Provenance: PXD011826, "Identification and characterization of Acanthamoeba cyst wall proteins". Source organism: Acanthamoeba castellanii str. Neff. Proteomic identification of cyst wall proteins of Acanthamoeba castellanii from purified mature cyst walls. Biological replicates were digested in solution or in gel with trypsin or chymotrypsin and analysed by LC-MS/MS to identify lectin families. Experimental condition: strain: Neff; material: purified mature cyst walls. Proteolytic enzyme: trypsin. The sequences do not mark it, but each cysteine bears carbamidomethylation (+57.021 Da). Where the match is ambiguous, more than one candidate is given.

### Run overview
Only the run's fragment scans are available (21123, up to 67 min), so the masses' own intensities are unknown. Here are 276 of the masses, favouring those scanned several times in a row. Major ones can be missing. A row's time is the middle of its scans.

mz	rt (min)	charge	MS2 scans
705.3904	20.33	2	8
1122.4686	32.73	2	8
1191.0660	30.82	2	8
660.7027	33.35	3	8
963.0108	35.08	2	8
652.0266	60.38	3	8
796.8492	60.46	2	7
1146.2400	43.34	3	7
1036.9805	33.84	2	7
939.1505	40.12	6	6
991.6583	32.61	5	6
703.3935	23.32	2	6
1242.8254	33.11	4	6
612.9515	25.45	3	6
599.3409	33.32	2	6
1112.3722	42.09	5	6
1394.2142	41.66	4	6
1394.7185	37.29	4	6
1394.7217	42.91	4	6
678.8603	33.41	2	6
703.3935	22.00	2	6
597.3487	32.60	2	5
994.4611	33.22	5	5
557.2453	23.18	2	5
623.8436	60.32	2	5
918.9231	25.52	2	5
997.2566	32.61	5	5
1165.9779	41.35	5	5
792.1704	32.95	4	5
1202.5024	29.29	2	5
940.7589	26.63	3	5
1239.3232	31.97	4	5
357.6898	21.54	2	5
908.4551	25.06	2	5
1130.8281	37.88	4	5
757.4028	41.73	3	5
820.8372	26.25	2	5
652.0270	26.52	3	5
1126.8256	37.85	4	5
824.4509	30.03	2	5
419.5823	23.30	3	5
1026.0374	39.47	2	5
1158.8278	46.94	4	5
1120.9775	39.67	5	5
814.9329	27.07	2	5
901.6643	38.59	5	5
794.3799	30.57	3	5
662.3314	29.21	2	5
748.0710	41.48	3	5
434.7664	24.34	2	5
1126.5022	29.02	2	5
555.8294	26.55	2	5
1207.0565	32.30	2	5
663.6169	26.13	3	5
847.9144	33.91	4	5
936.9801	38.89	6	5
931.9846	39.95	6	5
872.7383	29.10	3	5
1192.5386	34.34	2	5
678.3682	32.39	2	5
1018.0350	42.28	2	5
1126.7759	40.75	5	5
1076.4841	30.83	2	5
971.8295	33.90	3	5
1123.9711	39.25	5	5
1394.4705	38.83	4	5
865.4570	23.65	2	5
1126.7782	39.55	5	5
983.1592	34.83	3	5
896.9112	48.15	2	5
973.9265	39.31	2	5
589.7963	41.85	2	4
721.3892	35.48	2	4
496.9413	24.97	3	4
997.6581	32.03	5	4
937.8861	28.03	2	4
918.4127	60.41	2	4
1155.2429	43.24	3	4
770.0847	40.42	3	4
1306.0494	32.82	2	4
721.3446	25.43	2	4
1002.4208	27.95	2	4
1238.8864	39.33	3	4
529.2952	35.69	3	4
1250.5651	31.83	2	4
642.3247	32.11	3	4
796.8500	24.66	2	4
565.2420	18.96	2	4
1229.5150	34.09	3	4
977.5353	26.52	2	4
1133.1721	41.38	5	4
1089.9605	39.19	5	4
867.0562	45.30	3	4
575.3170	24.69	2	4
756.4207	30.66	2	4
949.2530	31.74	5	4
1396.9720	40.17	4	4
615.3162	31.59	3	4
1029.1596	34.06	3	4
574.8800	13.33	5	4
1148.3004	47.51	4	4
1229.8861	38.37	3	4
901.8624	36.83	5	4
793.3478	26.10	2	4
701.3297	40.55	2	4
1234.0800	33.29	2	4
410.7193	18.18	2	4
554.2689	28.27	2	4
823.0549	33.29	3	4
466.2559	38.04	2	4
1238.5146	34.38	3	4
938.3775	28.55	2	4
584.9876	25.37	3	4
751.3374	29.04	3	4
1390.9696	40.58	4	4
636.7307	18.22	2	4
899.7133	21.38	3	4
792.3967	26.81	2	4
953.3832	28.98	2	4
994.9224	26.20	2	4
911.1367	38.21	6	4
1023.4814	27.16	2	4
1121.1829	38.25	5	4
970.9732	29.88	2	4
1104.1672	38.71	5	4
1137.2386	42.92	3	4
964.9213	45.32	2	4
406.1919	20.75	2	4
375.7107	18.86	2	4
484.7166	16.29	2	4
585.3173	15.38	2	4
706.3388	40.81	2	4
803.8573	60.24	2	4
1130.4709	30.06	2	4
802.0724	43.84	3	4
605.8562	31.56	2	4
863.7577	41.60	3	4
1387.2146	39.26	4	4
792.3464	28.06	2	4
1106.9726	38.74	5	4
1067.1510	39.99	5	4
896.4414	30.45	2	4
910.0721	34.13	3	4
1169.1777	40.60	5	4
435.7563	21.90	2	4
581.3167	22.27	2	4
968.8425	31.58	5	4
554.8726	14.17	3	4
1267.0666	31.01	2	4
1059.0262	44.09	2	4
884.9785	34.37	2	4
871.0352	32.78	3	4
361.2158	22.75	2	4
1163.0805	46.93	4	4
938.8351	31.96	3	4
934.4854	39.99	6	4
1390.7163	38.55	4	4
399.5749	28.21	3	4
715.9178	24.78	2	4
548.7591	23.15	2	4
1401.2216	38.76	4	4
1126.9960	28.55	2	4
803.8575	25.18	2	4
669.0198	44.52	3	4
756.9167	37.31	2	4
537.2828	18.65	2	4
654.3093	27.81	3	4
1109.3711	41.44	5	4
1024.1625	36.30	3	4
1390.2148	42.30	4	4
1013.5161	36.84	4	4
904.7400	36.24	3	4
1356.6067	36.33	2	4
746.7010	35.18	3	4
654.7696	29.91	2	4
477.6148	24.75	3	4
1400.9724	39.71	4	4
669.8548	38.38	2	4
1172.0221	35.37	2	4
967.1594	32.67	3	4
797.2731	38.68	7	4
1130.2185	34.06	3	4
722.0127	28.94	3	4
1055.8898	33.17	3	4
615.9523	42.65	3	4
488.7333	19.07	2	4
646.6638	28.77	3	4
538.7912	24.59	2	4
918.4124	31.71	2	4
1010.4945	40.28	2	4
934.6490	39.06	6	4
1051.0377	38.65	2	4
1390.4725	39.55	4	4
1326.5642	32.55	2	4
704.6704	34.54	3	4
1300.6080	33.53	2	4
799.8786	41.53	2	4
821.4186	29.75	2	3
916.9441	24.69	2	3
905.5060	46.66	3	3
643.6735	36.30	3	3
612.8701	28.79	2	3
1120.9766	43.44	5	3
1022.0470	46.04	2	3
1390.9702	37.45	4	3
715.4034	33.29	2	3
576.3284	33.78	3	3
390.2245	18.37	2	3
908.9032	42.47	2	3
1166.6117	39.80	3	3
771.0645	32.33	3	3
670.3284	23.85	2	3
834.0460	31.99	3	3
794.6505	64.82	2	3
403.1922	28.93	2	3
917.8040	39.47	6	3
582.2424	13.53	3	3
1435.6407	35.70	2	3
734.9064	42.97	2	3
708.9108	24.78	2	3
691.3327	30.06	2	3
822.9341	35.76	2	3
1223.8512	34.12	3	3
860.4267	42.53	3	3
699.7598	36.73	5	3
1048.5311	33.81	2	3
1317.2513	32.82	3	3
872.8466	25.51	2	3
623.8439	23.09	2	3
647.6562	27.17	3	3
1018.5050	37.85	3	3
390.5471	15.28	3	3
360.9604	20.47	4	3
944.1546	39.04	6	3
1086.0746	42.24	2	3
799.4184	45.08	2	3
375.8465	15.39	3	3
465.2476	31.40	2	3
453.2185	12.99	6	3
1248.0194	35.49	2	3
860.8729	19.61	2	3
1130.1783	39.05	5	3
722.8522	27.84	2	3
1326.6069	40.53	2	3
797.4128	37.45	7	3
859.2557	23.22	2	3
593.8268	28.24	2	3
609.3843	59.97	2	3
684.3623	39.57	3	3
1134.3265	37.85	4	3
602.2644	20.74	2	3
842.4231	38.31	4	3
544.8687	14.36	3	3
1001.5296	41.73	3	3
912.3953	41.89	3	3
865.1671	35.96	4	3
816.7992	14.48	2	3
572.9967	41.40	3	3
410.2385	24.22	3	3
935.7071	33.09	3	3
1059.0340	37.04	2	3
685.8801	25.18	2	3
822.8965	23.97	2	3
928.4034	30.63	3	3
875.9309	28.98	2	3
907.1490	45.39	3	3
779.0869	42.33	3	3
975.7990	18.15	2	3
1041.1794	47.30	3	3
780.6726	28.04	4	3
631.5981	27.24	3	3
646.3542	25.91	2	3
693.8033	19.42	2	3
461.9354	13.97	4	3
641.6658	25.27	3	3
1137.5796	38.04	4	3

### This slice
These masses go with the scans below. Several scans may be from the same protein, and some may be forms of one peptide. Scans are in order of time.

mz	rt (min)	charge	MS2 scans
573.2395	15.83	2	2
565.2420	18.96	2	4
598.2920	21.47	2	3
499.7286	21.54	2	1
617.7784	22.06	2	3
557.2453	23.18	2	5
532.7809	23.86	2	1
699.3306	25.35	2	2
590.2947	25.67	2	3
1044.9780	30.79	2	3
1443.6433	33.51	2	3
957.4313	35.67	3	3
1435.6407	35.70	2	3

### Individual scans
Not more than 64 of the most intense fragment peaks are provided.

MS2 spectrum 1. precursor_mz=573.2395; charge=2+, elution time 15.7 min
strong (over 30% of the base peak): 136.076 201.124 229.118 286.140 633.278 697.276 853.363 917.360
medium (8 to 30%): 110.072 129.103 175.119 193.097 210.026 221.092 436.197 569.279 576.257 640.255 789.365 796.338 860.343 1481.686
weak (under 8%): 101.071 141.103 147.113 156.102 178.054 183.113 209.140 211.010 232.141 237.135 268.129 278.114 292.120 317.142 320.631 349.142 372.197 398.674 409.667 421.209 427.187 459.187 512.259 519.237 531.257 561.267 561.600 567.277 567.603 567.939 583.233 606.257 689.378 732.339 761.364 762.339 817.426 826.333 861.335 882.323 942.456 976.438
What each peak is: a2 = 201.124, y7 = 697.276, y9-CH4SO = 853.363, y7-CH4SO = 633.278, y9 = 917.360, b2 = 229.118, b3 = 286.140, imm Y = 136.076, int GY-CO = 193.097, y8 = 860.343, y8-CH4SO = 796.338, y6 = 640.255, y6-CH4SO = 576.257, y4 = 436.197, int GY = 221.092, y1 = 175.119, y7 2+ = 349.142, y2 = 232.141, y5 = 583.233, y9 2+ = 459.187, y7-CH4SO 2+ = 317.142, y5-CH4SO = 519.237, y4-CH4SO = 372.197, y9-CH4SO 2+ = 427.187, int GYG = 278.114, b3-H2O = 268.129, y5 2+ = 292.120, y6 2+ = 320.631
Likeliest peptide: DLGYGGM[Oxidation]GM[Oxidation]GR (secure, 99%)
Source protein: Hsp20/alpha crystallin superfamily protein (ACA1_209250, L8GZP5)

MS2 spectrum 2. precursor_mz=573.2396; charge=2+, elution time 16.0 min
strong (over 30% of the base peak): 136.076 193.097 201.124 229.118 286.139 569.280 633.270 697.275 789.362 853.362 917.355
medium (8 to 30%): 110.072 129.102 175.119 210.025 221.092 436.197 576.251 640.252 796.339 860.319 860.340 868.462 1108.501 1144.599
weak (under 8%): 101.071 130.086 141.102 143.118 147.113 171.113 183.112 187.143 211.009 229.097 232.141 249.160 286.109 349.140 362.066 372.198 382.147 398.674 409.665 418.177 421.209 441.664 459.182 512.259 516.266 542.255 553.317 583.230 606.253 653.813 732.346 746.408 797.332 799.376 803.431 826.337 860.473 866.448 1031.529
Same precursor as scan 1 and at about the same time. The peaks in common include that scan's y4, y5, y6, y7, y7 2+, y8, y9 and y9 2+.
What each peak is: a2 = 201.124, y7 = 697.275, y9-CH4SO = 853.362, imm Y = 136.076, b3 = 286.139, b2 = 229.118, y9 = 917.355, int GY-CO = 193.097, y8 = 860.340, y6-CH4SO = 576.251, y6 = 640.252, y4 = 436.197, y8-CH4SO = 796.339, y1 = 175.119, int GY = 221.092, y7 2+ = 349.140, y2 = 232.141, int LG-CO = 143.118, y5 = 583.230, y4-CH4SO = 372.198, y9 2+ = 459.182, int LG = 171.113
Likeliest peptide: DLGYGGM[Oxidation]GM[Oxidation]GR (secure, 99%)
Source protein: Hsp20/alpha crystallin superfamily protein (ACA1_209250, L8GZP5)

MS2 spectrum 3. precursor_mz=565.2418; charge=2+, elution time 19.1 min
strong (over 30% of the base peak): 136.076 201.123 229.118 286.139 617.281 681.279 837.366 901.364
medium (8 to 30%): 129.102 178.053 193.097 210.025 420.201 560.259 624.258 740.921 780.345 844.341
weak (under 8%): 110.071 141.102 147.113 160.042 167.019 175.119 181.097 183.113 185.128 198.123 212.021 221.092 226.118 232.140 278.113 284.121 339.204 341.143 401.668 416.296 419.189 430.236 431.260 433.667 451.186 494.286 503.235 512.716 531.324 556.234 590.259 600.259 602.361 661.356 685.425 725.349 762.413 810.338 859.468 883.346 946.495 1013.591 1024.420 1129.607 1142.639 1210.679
Relative to scan 1, this peptide measures about 16.00 Da lighter. Recurring here: scan 1's b2, b3, y1 and y2. Shifted by that mass, divided by the ion's charge: scan 1's y4 to 420.201, y5 2+ to 284.121, y6 to 624.258, y7 to 681.279, y7 2+ to 341.143.
What each peak is: a2 = 201.123, y7 = 681.279, y9-CH4SO = 837.366, y7-CH4SO = 617.281, y9 = 901.364, b2 = 229.118, b3 = 286.139, imm Y = 136.076, y8 = 844.341, int GY-CO = 193.097, y8-CH4SO = 780.345, y6 = 624.258, y4 = 420.201, y6-CH4SO = 560.259, int GY = 221.092, y2 = 232.140, y1 = 175.119, y7 2+ = 341.143, int GYG = 278.113, y5-CH4SO = 503.235, y9-CH4SO 2+ = 419.189, y9 2+ = 451.186, y5 2+ = 284.121, precursor-H2O 2+ = 556.234
Likeliest peptide: DLGYGGM[Oxidation]GMGR (secure, 99%)
Source protein: Hsp20/alpha crystallin superfamily protein (ACA1_209250, L8GZP5)

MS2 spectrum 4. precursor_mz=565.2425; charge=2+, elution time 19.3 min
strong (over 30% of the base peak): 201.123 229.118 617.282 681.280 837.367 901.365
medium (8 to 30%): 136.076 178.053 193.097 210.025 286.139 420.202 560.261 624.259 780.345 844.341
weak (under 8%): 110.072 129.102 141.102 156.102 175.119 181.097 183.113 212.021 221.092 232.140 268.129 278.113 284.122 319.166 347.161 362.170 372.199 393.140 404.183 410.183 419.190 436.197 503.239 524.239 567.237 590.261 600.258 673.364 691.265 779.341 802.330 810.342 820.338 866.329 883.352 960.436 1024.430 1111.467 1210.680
Same precursor as scan 3 and at about the same time. The peaks in common include scan 3's y1, y2, y4, y5 2+, y6, y7, y8 and y9.
What each peak is: a2 = 201.123, y7 = 681.280, y9-CH4SO = 837.367, y7-CH4SO = 617.282, y9 = 901.365, b2 = 229.118, b3 = 286.139, imm Y = 136.076, int GY-CO = 193.097, y8 = 844.341, y8-CH4SO = 780.345, y6 = 624.259, y6-CH4SO = 560.261, y4 = 420.202, int GY = 221.092, y5 = 567.237, y2 = 232.140, y1 = 175.119, int GYG = 278.113, y5-CH4SO = 503.239, y5 2+ = 284.122, b3-H2O = 268.129
Likeliest peptide: DLGYGGM[Oxidation]GMGR (uncertain, 60%); alternatively DLGYGGMGM[Oxidation]GR (uncertain, 40%)
The site of the modification is ambiguous.
Source protein: Hsp20/alpha crystallin superfamily protein (ACA1_209250, L8GZP5)

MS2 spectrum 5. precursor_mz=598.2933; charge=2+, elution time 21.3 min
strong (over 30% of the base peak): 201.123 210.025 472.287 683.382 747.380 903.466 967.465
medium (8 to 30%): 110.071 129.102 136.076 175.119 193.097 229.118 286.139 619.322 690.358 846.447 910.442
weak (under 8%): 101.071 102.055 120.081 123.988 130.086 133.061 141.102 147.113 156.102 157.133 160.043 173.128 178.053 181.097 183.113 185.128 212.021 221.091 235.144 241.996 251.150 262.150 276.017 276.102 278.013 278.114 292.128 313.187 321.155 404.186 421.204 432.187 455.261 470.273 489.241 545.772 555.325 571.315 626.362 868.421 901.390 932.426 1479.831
What each peak is: a2 = 201.123, y9-CH4SO = 903.466, y7 = 747.380, y7-CH4SO = 683.382, y9 = 967.465, y4 = 472.287, b2 = 229.118, imm Y = 136.076, b3 = 286.139, y5 = 619.322, y8 = 910.442, int GY-CO = 193.097, y8-CH4SO = 846.447, y6 = 690.358, y1 = 175.119, y6-CH4SO = 626.362, y5-CH4SO = 555.325, int GY = 221.091, int GYG = 278.114, y4-NH3 = 455.261, y2 = 262.150, int GAM[Oxidation] = 276.102, int YGA = 292.128
Likeliest peptide: DIGYGAM[Oxidation]PLSR (secure, 99%)
Source protein: Hsp20/alpha crystallin superfamily protein (ACA1_209250, L8GZP5)

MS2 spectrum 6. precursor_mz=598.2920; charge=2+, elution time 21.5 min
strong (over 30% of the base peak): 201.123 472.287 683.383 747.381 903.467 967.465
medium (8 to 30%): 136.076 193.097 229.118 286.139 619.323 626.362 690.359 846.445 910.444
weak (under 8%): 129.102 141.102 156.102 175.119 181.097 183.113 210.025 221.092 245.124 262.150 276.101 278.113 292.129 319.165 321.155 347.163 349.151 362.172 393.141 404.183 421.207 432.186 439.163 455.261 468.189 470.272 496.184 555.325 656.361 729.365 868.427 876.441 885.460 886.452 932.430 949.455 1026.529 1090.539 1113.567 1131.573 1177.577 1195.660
Same precursor as scan 5 and at about the same time. The peaks in common include that scan's y1, y2, y4, y5, y6, y7, y8 and y9.
What each peak is: a2 = 201.123, y9-CH4SO = 903.467, y7 = 747.381, y7-CH4SO = 683.383, y9 = 967.465, y4 = 472.287, b2 = 229.118, b3 = 286.139, imm Y = 136.076, y5 = 619.323, int GY-CO = 193.097, y8 = 910.444, y8-CH4SO = 846.445, y6 = 690.359, y6-CH4SO = 626.362, y5-CH4SO = 555.325, int GY = 221.092, y2 = 262.150, int GYG = 278.113, y1 = 175.119, y4-NH3 = 455.261, y9-H2O = 949.455, int GAM[Oxidation] = 276.101, int YGA = 292.129, int GYGA = 349.151, int YGAM[Oxidation] = 439.163, y7-H2O = 729.365, y2-NH3 = 245.124
Likeliest peptide: DIGYGAM[Oxidation]PLSR (secure, 99%)
Source protein: Hsp20/alpha crystallin superfamily protein (ACA1_209250, L8GZP5)

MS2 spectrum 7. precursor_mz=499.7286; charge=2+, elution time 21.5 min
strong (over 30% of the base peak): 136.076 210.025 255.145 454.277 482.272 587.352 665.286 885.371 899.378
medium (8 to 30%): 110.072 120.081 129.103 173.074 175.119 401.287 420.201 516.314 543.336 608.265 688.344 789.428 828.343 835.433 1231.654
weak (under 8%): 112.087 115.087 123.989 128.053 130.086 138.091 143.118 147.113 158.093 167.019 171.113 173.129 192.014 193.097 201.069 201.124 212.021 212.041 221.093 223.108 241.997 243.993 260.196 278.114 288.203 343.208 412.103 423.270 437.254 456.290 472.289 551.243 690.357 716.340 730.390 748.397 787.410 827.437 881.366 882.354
What each peak is: imm Y = 136.076, y7 = 665.286, y9 = 885.371, y1 = 175.119, y8 = 828.343, y6 = 608.265, y4 = 420.201, a2 = 143.118, y1-NH3 = 158.093, b2 = 171.113, y5 = 551.243, imm R-NH3 = 112.087, int GYG = 278.114
Likeliest peptide: LGYGGMGMGR (probable, 90%)
Source protein: Hsp20/alpha crystallin superfamily protein (ACA1_209250, L8GZP5)

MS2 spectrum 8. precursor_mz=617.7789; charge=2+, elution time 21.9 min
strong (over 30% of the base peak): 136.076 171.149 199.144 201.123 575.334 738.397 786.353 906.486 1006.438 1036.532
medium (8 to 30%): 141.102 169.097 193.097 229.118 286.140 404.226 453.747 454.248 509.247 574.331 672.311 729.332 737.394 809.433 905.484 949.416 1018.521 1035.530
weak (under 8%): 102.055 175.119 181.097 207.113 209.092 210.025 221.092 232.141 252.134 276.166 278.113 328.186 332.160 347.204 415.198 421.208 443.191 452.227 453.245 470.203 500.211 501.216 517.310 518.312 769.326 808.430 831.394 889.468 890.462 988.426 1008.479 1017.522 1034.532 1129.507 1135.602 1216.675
What each peak is: y8 = 786.353, y10 = 1006.438, a2 = 201.123, imm Y = 136.076, b2 = 229.118, b3 = 286.140, y7 = 729.332, y5 = 509.247, y9 = 949.416, y6 = 672.311, y1 = 175.119, y4 = 452.227, int GYG = 278.113, y8-NH3 = 769.326, y2 = 232.141
Likeliest peptide: DLGYGGYGGYGR (secure, 99%)
Source protein: Hsp20/alpha crystallin superfamily protein (ACA1_209250, L8GZP5)

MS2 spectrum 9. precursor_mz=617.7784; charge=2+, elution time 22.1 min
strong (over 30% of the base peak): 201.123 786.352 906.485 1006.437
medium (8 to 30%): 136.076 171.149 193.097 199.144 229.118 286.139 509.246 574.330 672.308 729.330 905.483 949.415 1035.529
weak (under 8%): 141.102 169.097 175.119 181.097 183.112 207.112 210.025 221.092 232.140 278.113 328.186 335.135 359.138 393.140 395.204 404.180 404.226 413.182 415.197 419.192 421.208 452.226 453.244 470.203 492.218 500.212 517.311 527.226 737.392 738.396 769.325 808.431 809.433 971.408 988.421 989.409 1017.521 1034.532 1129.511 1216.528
The same precursor as scan 8 and at about the same time. Recurring here: scan 8's y2, y4, y5, y6, y7, y8, y9 and y10.
What each peak is: y8 = 786.352, y10 = 1006.437, a2 = 201.123, b2 = 229.118, imm Y = 136.076, b3 = 286.139, y7 = 729.330, y9 = 949.415, y5 = 509.246, int GY-CO = 193.097, y6 = 672.308, int GY = 221.092, y4 = 452.226, int GYG = 278.113, y1 = 175.119, y8-NH3 = 769.325, y2 = 232.140, int GYGG = 335.135, y10-NH3 = 989.409, y3 = 395.204, y5-NH3 = 492.218
Likeliest peptide: DLGYGGYGGYGR (secure, 99%)
Source protein: Hsp20/alpha crystallin superfamily protein (ACA1_209250, L8GZP5)

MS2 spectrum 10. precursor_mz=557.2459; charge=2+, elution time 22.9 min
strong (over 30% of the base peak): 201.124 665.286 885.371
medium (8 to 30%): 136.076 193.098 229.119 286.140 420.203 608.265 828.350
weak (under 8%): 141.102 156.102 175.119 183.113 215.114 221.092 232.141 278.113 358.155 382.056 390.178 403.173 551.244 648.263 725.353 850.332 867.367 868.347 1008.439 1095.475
Relative to scan 3, this peptide measures about 15.99 Da lighter. The peaks in common include that scan's b2, b3, y1, y2 and y4. Moved by the same mass: scan 3's y6 to 608.265, y7 to 665.286, y8 to 828.350, y9 to 885.371.
What each peak is: y9 = 885.371, a2 = 201.124, y7 = 665.286, y8 = 828.350, b2 = 229.119, b3 = 286.140, imm Y = 136.076, y6 = 608.265, int GY-CO = 193.098, y4 = 420.203, y5 = 551.244, int GY = 221.092, y7-NH3 = 648.263, y1 = 175.119, y9-NH3 = 868.347, y2 = 232.141, y4-NH3 = 403.173, int GYG = 278.113, y2-NH3 = 215.114
Likeliest peptide: DLGYGGMGMGR (secure, 99%)
Source protein: Hsp20/alpha crystallin superfamily protein (ACA1_209250, L8GZP5)

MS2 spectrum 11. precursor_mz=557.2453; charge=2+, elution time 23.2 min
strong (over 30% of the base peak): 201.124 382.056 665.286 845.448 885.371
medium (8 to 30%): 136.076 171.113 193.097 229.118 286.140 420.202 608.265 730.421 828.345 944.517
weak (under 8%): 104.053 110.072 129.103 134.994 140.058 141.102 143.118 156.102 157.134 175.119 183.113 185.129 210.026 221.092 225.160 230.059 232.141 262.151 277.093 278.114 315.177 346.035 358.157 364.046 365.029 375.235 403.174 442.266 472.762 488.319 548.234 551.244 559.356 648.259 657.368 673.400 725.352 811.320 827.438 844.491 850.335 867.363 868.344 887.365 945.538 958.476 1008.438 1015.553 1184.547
Same precursor as scan 10 and at about the same time. The peaks in common include that scan's y1, y2, y4, y5, y6, y7, y8 and y9.
What each peak is: y7 = 665.286, y9 = 885.371, a2 = 201.124, b2 = 229.118, y8 = 828.345, b3 = 286.140, imm Y = 136.076, y6 = 608.265, y4 = 420.202, int GY-CO = 193.097, int LG = 171.113, int LG-CO = 143.118, y5 = 551.244, y1 = 175.119, int GY = 221.092, y7-NH3 = 648.259, y2 = 232.141, y9-NH3 = 868.344, int GYG = 278.114, y4-NH3 = 403.174, y8-NH3 = 811.320, imm M = 104.053, precursor-H2O 2+ = 548.234
Likeliest peptide: DLGYGGMGMGR (secure, 99%)
Source protein: Hsp20/alpha crystallin superfamily protein (ACA1_209250, L8GZP5)

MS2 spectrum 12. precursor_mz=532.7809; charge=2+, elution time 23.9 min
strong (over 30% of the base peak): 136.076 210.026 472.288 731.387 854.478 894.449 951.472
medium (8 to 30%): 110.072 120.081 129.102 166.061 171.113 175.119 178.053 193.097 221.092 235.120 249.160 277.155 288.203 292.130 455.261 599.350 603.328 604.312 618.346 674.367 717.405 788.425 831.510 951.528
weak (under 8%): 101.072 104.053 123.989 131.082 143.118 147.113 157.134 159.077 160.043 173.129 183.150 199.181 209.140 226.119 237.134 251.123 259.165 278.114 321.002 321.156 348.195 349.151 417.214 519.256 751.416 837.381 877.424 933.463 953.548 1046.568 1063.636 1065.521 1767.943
What each peak is: y9 = 951.472, imm Y = 136.076, y7 = 731.387, y4 = 472.288, y8 = 894.449, y6 = 674.367, y5 = 603.328, y1 = 175.119, int YGA = 292.130, int GY = 221.092, b2 = 171.113, int GY-CO = 193.097, y4-NH3 = 455.261, a2 = 143.118, imm M = 104.053, int GYGA = 349.151, int GYG = 278.114, y8-NH3 = 877.424, y9-H2O = 933.463
Likeliest peptide: IGYGAMPLSR (secure, 99%)
Source protein: Hsp20/alpha crystallin superfamily protein (ACA1_209250, L8GZP5)

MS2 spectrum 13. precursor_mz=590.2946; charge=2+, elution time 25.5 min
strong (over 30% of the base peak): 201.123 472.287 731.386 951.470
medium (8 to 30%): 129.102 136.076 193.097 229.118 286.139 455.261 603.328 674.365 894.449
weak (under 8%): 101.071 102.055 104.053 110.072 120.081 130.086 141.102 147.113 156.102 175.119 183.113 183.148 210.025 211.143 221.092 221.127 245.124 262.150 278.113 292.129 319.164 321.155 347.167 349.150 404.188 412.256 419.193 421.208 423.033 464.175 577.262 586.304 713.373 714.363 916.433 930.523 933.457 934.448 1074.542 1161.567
Compared with scan 6, the neutral mass is about 15.99 Da lighter. The peaks in common include that scan's b2, b3, y1, y2 and y4. Shifted by that mass: scan 6's y5 to 603.328, y6 to 674.365, y7 to 731.386, y8 to 894.449, y9 to 951.470.
What each peak is: y7 = 731.386, y9 = 951.470, a2 = 201.123, y4 = 472.287, b2 = 229.118, b3 = 286.139, y5 = 603.328, imm Y = 136.076, y8 = 894.449, y6 = 674.365, int GY-CO = 193.097, y4-NH3 = 455.261, y9-H2O = 933.457, y1 = 175.119, int GYG = 278.113, int GY = 221.092, int GYGA = 349.150, y9-NH3 = 934.448, int YGA = 292.129, imm M = 104.053, y2 = 262.150, y7-NH3 = 714.363, b6 = 577.262, y5-NH3 = 586.304, int PL = 211.143, y2-NH3 = 245.124, y7-H2O = 713.373, int PL-CO = 183.148
Likeliest peptide: DIGYGAMPLSR (secure, 99%)
Source protein: Hsp20/alpha crystallin superfamily protein (ACA1_209250, L8GZP5)

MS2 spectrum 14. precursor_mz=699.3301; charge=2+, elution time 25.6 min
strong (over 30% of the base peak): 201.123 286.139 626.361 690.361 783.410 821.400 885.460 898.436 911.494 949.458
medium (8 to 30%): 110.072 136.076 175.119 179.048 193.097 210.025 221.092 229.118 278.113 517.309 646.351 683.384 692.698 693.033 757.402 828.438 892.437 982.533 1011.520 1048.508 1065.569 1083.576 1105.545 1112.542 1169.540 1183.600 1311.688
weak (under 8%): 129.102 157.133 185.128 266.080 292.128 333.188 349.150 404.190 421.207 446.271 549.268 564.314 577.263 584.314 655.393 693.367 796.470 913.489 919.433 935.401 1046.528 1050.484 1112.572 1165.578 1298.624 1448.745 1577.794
What each peak is: y6 = 690.361, y9 = 949.458, y9-CH4SO = 885.460, a2 = 201.123, y6-CH4SO = 626.361, y7 = 821.400, b3 = 286.139, y11-CH4SO = 1105.545, b2 = 229.118, y11 = 1169.540, imm Y = 136.076, y7-CH4SO = 757.402, y8 = 892.437, int GY-CO = 193.097, y8-CH4SO = 828.438, y1 = 175.119, int GYG = 278.113, int GY = 221.092, b6 = 577.263, int GYGA = 349.150, int YGA = 292.128, y3 = 333.188, a6 = 549.268
Likeliest peptide: DIGYGAMPLM[Oxidation]GTR (secure, 98%)
Source protein: Hsp20/alpha crystallin superfamily protein (ACA1_209250, L8GZP5)

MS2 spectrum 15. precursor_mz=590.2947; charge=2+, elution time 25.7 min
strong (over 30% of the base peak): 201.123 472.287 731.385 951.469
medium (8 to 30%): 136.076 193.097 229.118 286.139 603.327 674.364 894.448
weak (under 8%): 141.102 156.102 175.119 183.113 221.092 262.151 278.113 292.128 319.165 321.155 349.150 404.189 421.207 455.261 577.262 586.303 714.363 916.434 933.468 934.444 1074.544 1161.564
The same precursor as scan 13 and at about the same time. The peaks in common include scan 13's y1, y2, y4, y5, y6, y7, y8 and y9.
What each peak is: y7 = 731.385, y9 = 951.469, a2 = 201.123, y4 = 472.287, b2 = 229.118, y8 = 894.448, y5 = 603.327, b3 = 286.139, imm Y = 136.076, y6 = 674.364, int GY-CO = 193.097, y4-NH3 = 455.261, int GY = 221.092, y1 = 175.119, int GYG = 278.113, int GYGA = 349.150, y9-NH3 = 934.444, int YGA = 292.128, y7-NH3 = 714.363, y2 = 262.151, b6 = 577.262, y5-NH3 = 586.303
Likeliest peptide: DIGYGAMPLSR (secure, 99%)
Source protein: Hsp20/alpha crystallin superfamily protein (ACA1_209250, L8GZP5)

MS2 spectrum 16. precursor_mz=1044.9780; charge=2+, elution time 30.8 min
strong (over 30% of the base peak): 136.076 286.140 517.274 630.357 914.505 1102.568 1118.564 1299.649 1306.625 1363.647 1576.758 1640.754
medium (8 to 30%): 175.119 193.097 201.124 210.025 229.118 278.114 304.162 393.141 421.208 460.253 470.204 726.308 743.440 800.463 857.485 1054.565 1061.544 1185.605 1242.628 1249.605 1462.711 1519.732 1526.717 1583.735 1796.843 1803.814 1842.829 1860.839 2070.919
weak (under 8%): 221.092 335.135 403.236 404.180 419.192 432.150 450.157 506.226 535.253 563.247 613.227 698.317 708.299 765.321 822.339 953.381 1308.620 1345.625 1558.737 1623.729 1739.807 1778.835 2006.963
Relative to scan 14, the neutral mass is about 691.30 Da heavier. The peaks in common include that scan's b2 and b3. Shifted by that mass: that scan's y8 to 1583.735 (y15 here), y9 to 1640.754 (y16 here), y11 to 1860.839 (y18 here).
What each peak is: b13 = 1363.647, y16 = 1640.754, b3 = 286.140, imm Y = 136.076, y15 = 1583.735, a2 = 201.124, b2 = 229.118, y18 = 1860.839, y17 = 1803.814, y18-H2O = 1842.829, y3 = 278.114, y7 = 726.308, y2 = 221.092, y16-NH3 = 1623.729, b13-H2O = 1345.625, b7 = 708.299, b5 = 506.226
Likeliest peptide: DIGYGAMPLMGTRDIGYGAM (favoured, 75%); alternatively other (outside chance, 25%)
Source protein: Hsp20/alpha crystallin superfamily protein (ACA1_209250, L8GZP5), if the peptide is right

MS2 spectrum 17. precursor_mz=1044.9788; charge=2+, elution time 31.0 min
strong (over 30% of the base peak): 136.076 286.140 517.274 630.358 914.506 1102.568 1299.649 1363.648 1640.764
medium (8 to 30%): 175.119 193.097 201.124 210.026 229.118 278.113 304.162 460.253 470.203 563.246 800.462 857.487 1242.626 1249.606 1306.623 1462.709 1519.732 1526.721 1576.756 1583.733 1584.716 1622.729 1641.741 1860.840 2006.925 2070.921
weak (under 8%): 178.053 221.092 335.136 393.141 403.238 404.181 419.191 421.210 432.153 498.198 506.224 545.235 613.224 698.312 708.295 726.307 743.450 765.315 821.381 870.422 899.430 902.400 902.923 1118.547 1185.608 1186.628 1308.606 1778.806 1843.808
Relative to scan 14, this peptide measures about 691.30 Da heavier. Shared peaks include scan 14's b2 and b3. Shifted by that mass: that scan's y8 to 1583.733 (y15 here), y9 to 1640.764 (y16 here), y11 to 1860.840 (y18 here).
What each peak is: b13 = 1363.648, b3 = 286.140, y16 = 1640.764, imm Y = 136.076, a2 = 201.124, b2 = 229.118, y15 = 1583.733, y18 = 1860.840, y16-H2O = 1622.729, y3 = 278.113, y18-NH3 = 1843.808, y7 = 726.307, y2 = 221.092, b7 = 708.295, b5 = 506.224, y5 = 498.198, y17 2+ = 902.400
Likeliest peptide: DIGYGAMPLMGTRDIGYGAM (favoured, 70%); alternatively other (outside chance, 30%)
Source protein: Hsp20/alpha crystallin superfamily protein (ACA1_209250, L8GZP5), if the peptide is right

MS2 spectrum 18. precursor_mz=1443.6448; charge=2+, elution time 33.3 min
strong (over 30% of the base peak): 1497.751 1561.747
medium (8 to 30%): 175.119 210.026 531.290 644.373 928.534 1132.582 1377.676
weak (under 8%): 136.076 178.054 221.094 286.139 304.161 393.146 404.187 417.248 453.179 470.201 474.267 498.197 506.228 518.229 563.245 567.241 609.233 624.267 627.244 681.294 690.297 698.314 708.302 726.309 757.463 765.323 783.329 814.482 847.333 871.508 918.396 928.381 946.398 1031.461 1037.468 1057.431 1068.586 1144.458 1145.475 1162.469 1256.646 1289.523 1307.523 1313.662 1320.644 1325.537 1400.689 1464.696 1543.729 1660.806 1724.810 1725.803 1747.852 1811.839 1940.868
What each peak is: y17 = 1561.747, y17-CH4SO = 1497.751, y5 = 531.290, y10 = 928.534, y12 = 1132.582, y6 = 644.373, y15 = 1377.676, y1 = 175.119, imm Y = 136.076, b12-H2O = 1307.523, y20 = 1940.868, y16 = 1464.696, y18 M+1 = 1725.803, y14 = 1320.644, b7 = 726.309, y2 = 304.161, b10-H2O = 1057.431, y19 = 1811.839, y4 = 474.267, y18 = 1724.810, y12-CH4SO = 1068.586, y8 = 814.482, b8 = 783.329, y15-CH4SO = 1313.662, y19-CH4SO = 1747.852, b9 = 946.398, b8-H2O = 765.323, b12 = 1325.537, b7-H2O = 708.302, b11-H2O = 1144.458, y18-CH4SO = 1660.806, a9 = 918.396, y9 = 871.508, a7 = 698.314, b11 = 1162.469, b3 = 286.139, b6 = 563.245, y17-H2O = 1543.729, y14-CH4SO = 1256.646, y16-CH4SO = 1400.689, int GY = 221.094, b9-H2O = 928.381, y7 = 757.463, b5 = 506.228, y3 = 417.248
Likeliest peptide: DLGYGGYGYESYPSGGMGM[Oxidation]GGGLLGGIER (secure, 98%)
Source protein: Hsp20/alpha crystallin superfamily protein (ACA1_209250, L8GZP5)

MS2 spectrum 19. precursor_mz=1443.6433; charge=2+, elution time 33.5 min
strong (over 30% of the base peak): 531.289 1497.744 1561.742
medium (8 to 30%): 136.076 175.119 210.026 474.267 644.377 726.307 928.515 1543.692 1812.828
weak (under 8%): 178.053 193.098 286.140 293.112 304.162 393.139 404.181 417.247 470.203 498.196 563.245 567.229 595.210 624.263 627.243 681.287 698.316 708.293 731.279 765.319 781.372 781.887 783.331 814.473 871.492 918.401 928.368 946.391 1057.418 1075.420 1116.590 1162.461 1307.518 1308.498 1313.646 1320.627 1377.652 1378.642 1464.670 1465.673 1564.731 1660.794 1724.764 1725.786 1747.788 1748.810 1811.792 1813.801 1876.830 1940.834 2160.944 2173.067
The same precursor as scan 18 and at about the same time. A modification may sit on another residue here, which would move the fragments between the two sites. Recurring here: scan 18's y6, y8, y9, y10, y14, y15, y16 and y17.
What each peak is: y17 = 1561.742, y17-CH4SO = 1497.744, y5 = 531.289, y10 = 928.515, y1 = 175.119, imm Y = 136.076, y6 = 644.377, b7 = 726.307, y4 = 474.267, y2 = 304.162, y12 = 1116.590, b8 = 783.331, b3 = 286.140, b8-H2O = 765.319, y15 = 1377.652, y8 = 814.473, b10-H2O = 1057.418, y9 = 871.492, y17 2+ = 781.372, b9 = 946.391, b11 = 1162.461, a7 = 698.316, b6 = 563.245, b7-H2O = 708.293, b10 = 1075.420, b9-H2O = 928.368, y16 M+1 = 1465.673, y14 = 1320.627, y3 = 417.247, y16 = 1464.670, a9 = 918.401, int YE = 293.112, b12-H2O = 1307.518, y22 = 2160.944
Likeliest peptide: DLGYGGYGYESYPSGGM[Oxidation]GMGGGLLGGIER (probable, 95%)
Source protein: Hsp20/alpha crystallin superfamily protein (ACA1_209250, L8GZP5)

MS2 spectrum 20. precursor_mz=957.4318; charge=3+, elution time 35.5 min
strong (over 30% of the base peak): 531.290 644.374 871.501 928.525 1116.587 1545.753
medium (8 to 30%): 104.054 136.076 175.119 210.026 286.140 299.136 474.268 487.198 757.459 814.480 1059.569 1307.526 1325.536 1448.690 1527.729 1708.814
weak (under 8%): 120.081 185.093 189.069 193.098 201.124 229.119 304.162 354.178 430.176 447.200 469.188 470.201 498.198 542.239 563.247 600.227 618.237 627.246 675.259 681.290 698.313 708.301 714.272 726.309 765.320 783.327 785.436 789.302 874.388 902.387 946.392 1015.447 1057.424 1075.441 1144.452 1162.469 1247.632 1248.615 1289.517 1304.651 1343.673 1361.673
Relative to scan 19, the neutral mass is about 16.00 Da lighter. Shared peaks include scan 19's y2, y4, y5, y6, y8, y9, y10 and y12. Moved by the same mass: scan 19's y14 to 1304.651, y15 to 1361.673, y16 to 1448.690, y17 to 1545.753.
What each peak is: y10 = 928.525, y17 = 1545.753, y12 = 1116.587, y5 = 531.290, y6 = 644.374, y9 = 871.501, imm Y = 136.076, y11 = 1059.569, y8 = 814.480, b12-H2O = 1307.526, b12 = 1325.536, imm M = 104.054, y4 = 474.268, y16 = 1448.690, int PSGGMG = 487.198, y18 = 1708.814, b3 = 286.140, y1 = 175.119, y7 = 757.459, int PSGG = 299.136, b7 = 726.309, a2 = 201.124, b10 = 1075.441, b11 = 1162.469, b9 = 946.392, b2 = 229.119, y2 = 304.162, y15 = 1361.673, b11-H2O = 1144.452, y13 = 1247.632, int PSGGM = 430.176, b10-H2O = 1057.424, y14 = 1304.651, a7 = 698.313, b8 = 783.327, b8-H2O = 765.320, int PS = 185.093, b6 = 563.247, b7-H2O = 708.301, int GM = 189.069
Likeliest peptide: DLGYGGYGYESYPSGGMGMGGGLLGGIER (secure, 99%)
Source protein: Hsp20/alpha crystallin superfamily protein (ACA1_209250, L8GZP5)

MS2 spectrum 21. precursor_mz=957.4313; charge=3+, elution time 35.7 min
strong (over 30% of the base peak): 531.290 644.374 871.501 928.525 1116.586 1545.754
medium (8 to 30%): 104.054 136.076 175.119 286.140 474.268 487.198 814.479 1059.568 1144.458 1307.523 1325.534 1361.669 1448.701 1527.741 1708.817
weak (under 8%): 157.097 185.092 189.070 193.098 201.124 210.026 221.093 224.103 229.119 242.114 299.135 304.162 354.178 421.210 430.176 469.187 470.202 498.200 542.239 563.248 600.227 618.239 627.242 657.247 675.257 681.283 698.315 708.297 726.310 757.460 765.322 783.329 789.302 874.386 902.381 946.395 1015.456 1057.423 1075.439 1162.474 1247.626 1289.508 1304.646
Same precursor as scan 20 and at about the same time. Shared peaks include scan 20's y11, y12, y13, y14, y15, y16, y17 and y18.
What each peak is: y10 = 928.525, y17 = 1545.754, y12 = 1116.586, y5 = 531.290, y6 = 644.374, y9 = 871.501, imm Y = 136.076, y11 = 1059.568, y8 = 814.479, y17-H2O = 1527.741, b12 = 1325.534, b12-H2O = 1307.523, y4 = 474.268, int PSGGMG = 487.198, y16 = 1448.701, y15 = 1361.669, imm M = 104.054, b3 = 286.140, y18 = 1708.817, b11-H2O = 1144.458, y1 = 175.119, b7 = 726.310, y7 = 757.460, int PSGG = 299.135, a2 = 201.124, y14 = 1304.646, b9 = 946.395, y13 = 1247.626, b10 = 1075.439, b2 = 229.119, b11 = 1162.474, b8 = 783.329, y2 = 304.162, int PSGGM = 430.176, b10-H2O = 1057.423, b8-H2O = 765.322, a7 = 698.315, b7-H2O = 708.297, b6 = 563.248, int PS = 185.092, int GY-CO = 193.098, int PSG-H2O = 224.103, int PS-CO = 157.097, int GY = 221.093, int GM = 189.070, int PSG = 242.114
Likeliest peptide: DLGYGGYGYESYPSGGMGMGGGLLGGIER (secure, 99%)
Source protein: Hsp20/alpha crystallin superfamily protein (ACA1_209250, L8GZP5)

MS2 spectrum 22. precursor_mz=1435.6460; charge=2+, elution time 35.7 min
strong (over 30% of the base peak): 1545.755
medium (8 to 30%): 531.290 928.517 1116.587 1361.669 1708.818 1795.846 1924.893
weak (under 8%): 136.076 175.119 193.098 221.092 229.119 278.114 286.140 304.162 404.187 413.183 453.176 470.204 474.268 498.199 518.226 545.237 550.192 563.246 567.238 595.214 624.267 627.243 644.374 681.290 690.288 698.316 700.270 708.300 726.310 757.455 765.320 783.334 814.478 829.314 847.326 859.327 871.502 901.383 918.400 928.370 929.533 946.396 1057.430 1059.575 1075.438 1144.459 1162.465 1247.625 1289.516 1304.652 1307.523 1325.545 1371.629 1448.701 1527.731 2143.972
Same neutral mass as scan 20, at another charge and at about the same time. Recurring here: that scan's y10, y12, y13, y14, y15, y16, y17 and y18.
What each peak is: y17 = 1545.755, y19 = 1795.846, y5 = 531.290, y18 = 1708.818, y12 = 1116.587, y20 = 1924.893, y15 = 1361.669, y10 = 928.517, y6 = 644.374, y14 = 1304.652, y16 = 1448.701, imm Y = 136.076, b7 = 726.310, y1 = 175.119, b12-H2O = 1307.523, y13 = 1247.625, y17-H2O = 1527.731, y9 = 871.502, y4 = 474.268, b8 = 783.334, b11-H2O = 1144.459, b3 = 286.140, b9 = 946.396, y8 = 814.478, y2 = 304.162, b8-H2O = 765.320, b10-H2O = 1057.430, b10 = 1075.438, a7 = 698.316, b7-H2O = 708.300, b6 = 563.246, b11 = 1162.465, b2 = 229.119, a9 = 918.400, int GY = 221.092, y7 = 757.455, b12 = 1325.545, int GYG = 278.114, int GY-CO = 193.098, b6-H2O = 545.237
Likeliest peptide: DLGYGGYGYESYPSGGMGMGGGLLGGIER (secure, 99%)
Source protein: Hsp20/alpha crystallin superfamily protein (ACA1_209250, L8GZP5)

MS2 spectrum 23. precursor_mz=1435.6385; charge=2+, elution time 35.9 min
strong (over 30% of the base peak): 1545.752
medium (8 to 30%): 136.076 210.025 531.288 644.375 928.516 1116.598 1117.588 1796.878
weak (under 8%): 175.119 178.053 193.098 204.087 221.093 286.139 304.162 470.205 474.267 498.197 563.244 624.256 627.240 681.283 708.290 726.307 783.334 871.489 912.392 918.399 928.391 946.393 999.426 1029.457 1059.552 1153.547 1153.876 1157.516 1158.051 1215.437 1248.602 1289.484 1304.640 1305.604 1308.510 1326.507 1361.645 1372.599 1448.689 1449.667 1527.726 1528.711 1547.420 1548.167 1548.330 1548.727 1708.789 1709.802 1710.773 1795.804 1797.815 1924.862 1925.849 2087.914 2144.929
Same neutral mass as scan 21, in a different charge state and at about the same time. Shared peaks include that scan's y10, y11, y12, y14, y15, y16, y17 and y18.
What each peak is: y17 = 1545.752, y5 = 531.288, y10 = 928.516, y12 = 1116.598, imm Y = 136.076, y6 = 644.375, y18 M+1 = 1709.802, y1 = 175.119, y17-NH3 = 1528.711, y15 = 1361.645, y18 = 1708.789, y9 = 871.489, y4 = 474.267, b7 = 726.307, y20 M+1 = 1925.849, y2 = 304.162, b7-H2O = 708.290, b3 = 286.139, int GY-CO = 193.098, y20 = 1924.862, int GY = 221.093, b9 = 946.393, y16 = 1448.689, b9-H2O = 928.391, b6 = 563.244, y14 = 1304.640, y21 = 2087.914, b8 = 783.334, y17-H2O = 1527.726, a9 = 918.399, y11 = 1059.552
Likeliest peptide: DLGYGGYGYESYPSGGMGMGGGLLGGIER (secure, 99%)
Source protein: Hsp20/alpha crystallin superfamily protein (ACA1_209250, L8GZP5)

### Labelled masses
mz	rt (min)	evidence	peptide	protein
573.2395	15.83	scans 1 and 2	DLGYGGM[Oxidation]GM[Oxidation]GR	Hsp20/alpha crystallin superfamily protein (L8GZP5)
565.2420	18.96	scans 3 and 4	DLGYGGM[Oxidation]GMGR	Hsp20/alpha crystallin superfamily protein (L8GZP5)
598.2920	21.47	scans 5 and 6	DIGYGAM[Oxidation]PLSR	Hsp20/alpha crystallin superfamily protein (L8GZP5)
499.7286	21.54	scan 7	LGYGGMGMGR	Hsp20/alpha crystallin superfamily protein (L8GZP5)
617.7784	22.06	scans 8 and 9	DLGYGGYGGYGR	Hsp20/alpha crystallin superfamily protein (L8GZP5)
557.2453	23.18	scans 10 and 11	DLGYGGMGMGR	Hsp20/alpha crystallin superfamily protein (L8GZP5)
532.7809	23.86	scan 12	IGYGAMPLSR	Hsp20/alpha crystallin superfamily protein (L8GZP5)
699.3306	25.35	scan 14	DIGYGAMPLM[Oxidation]GTR	Hsp20/alpha crystallin superfamily protein (L8GZP5)
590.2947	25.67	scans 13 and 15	DIGYGAMPLSR	Hsp20/alpha crystallin superfamily protein (L8GZP5)
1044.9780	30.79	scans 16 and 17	DIGYGAMPLMGTRDIGYGAM (uncertain)	Hsp20/alpha crystallin superfamily protein (L8GZP5), if the peptide is right
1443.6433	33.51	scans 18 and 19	DLGYGGYGYESYPSGGMGM[Oxidation]GGGLLGGIER	Hsp20/alpha crystallin superfamily protein (L8GZP5)
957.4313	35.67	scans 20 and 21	DLGYGGYGYESYPSGGMGMGGGLLGGIER	Hsp20/alpha crystallin superfamily protein (L8GZP5)
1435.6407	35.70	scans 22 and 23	DLGYGGYGYESYPSGGMGMGGGLLGGIER	Hsp20/alpha crystallin superfamily protein (L8GZP5)

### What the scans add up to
- Scans 1, 2, 3, 4, 5, 6, 7, 8, 9, 10, 11, 12, 13, 14, 15, 18, 19, 20, 21, 22 and 23: 7 peptides of Hsp20/alpha crystallin superfamily protein (ACA1_209250, L8GZP5). These scans cover residues 116-139 and 146-197 of its 414 residues. Scans 16 and 17 may belong here too.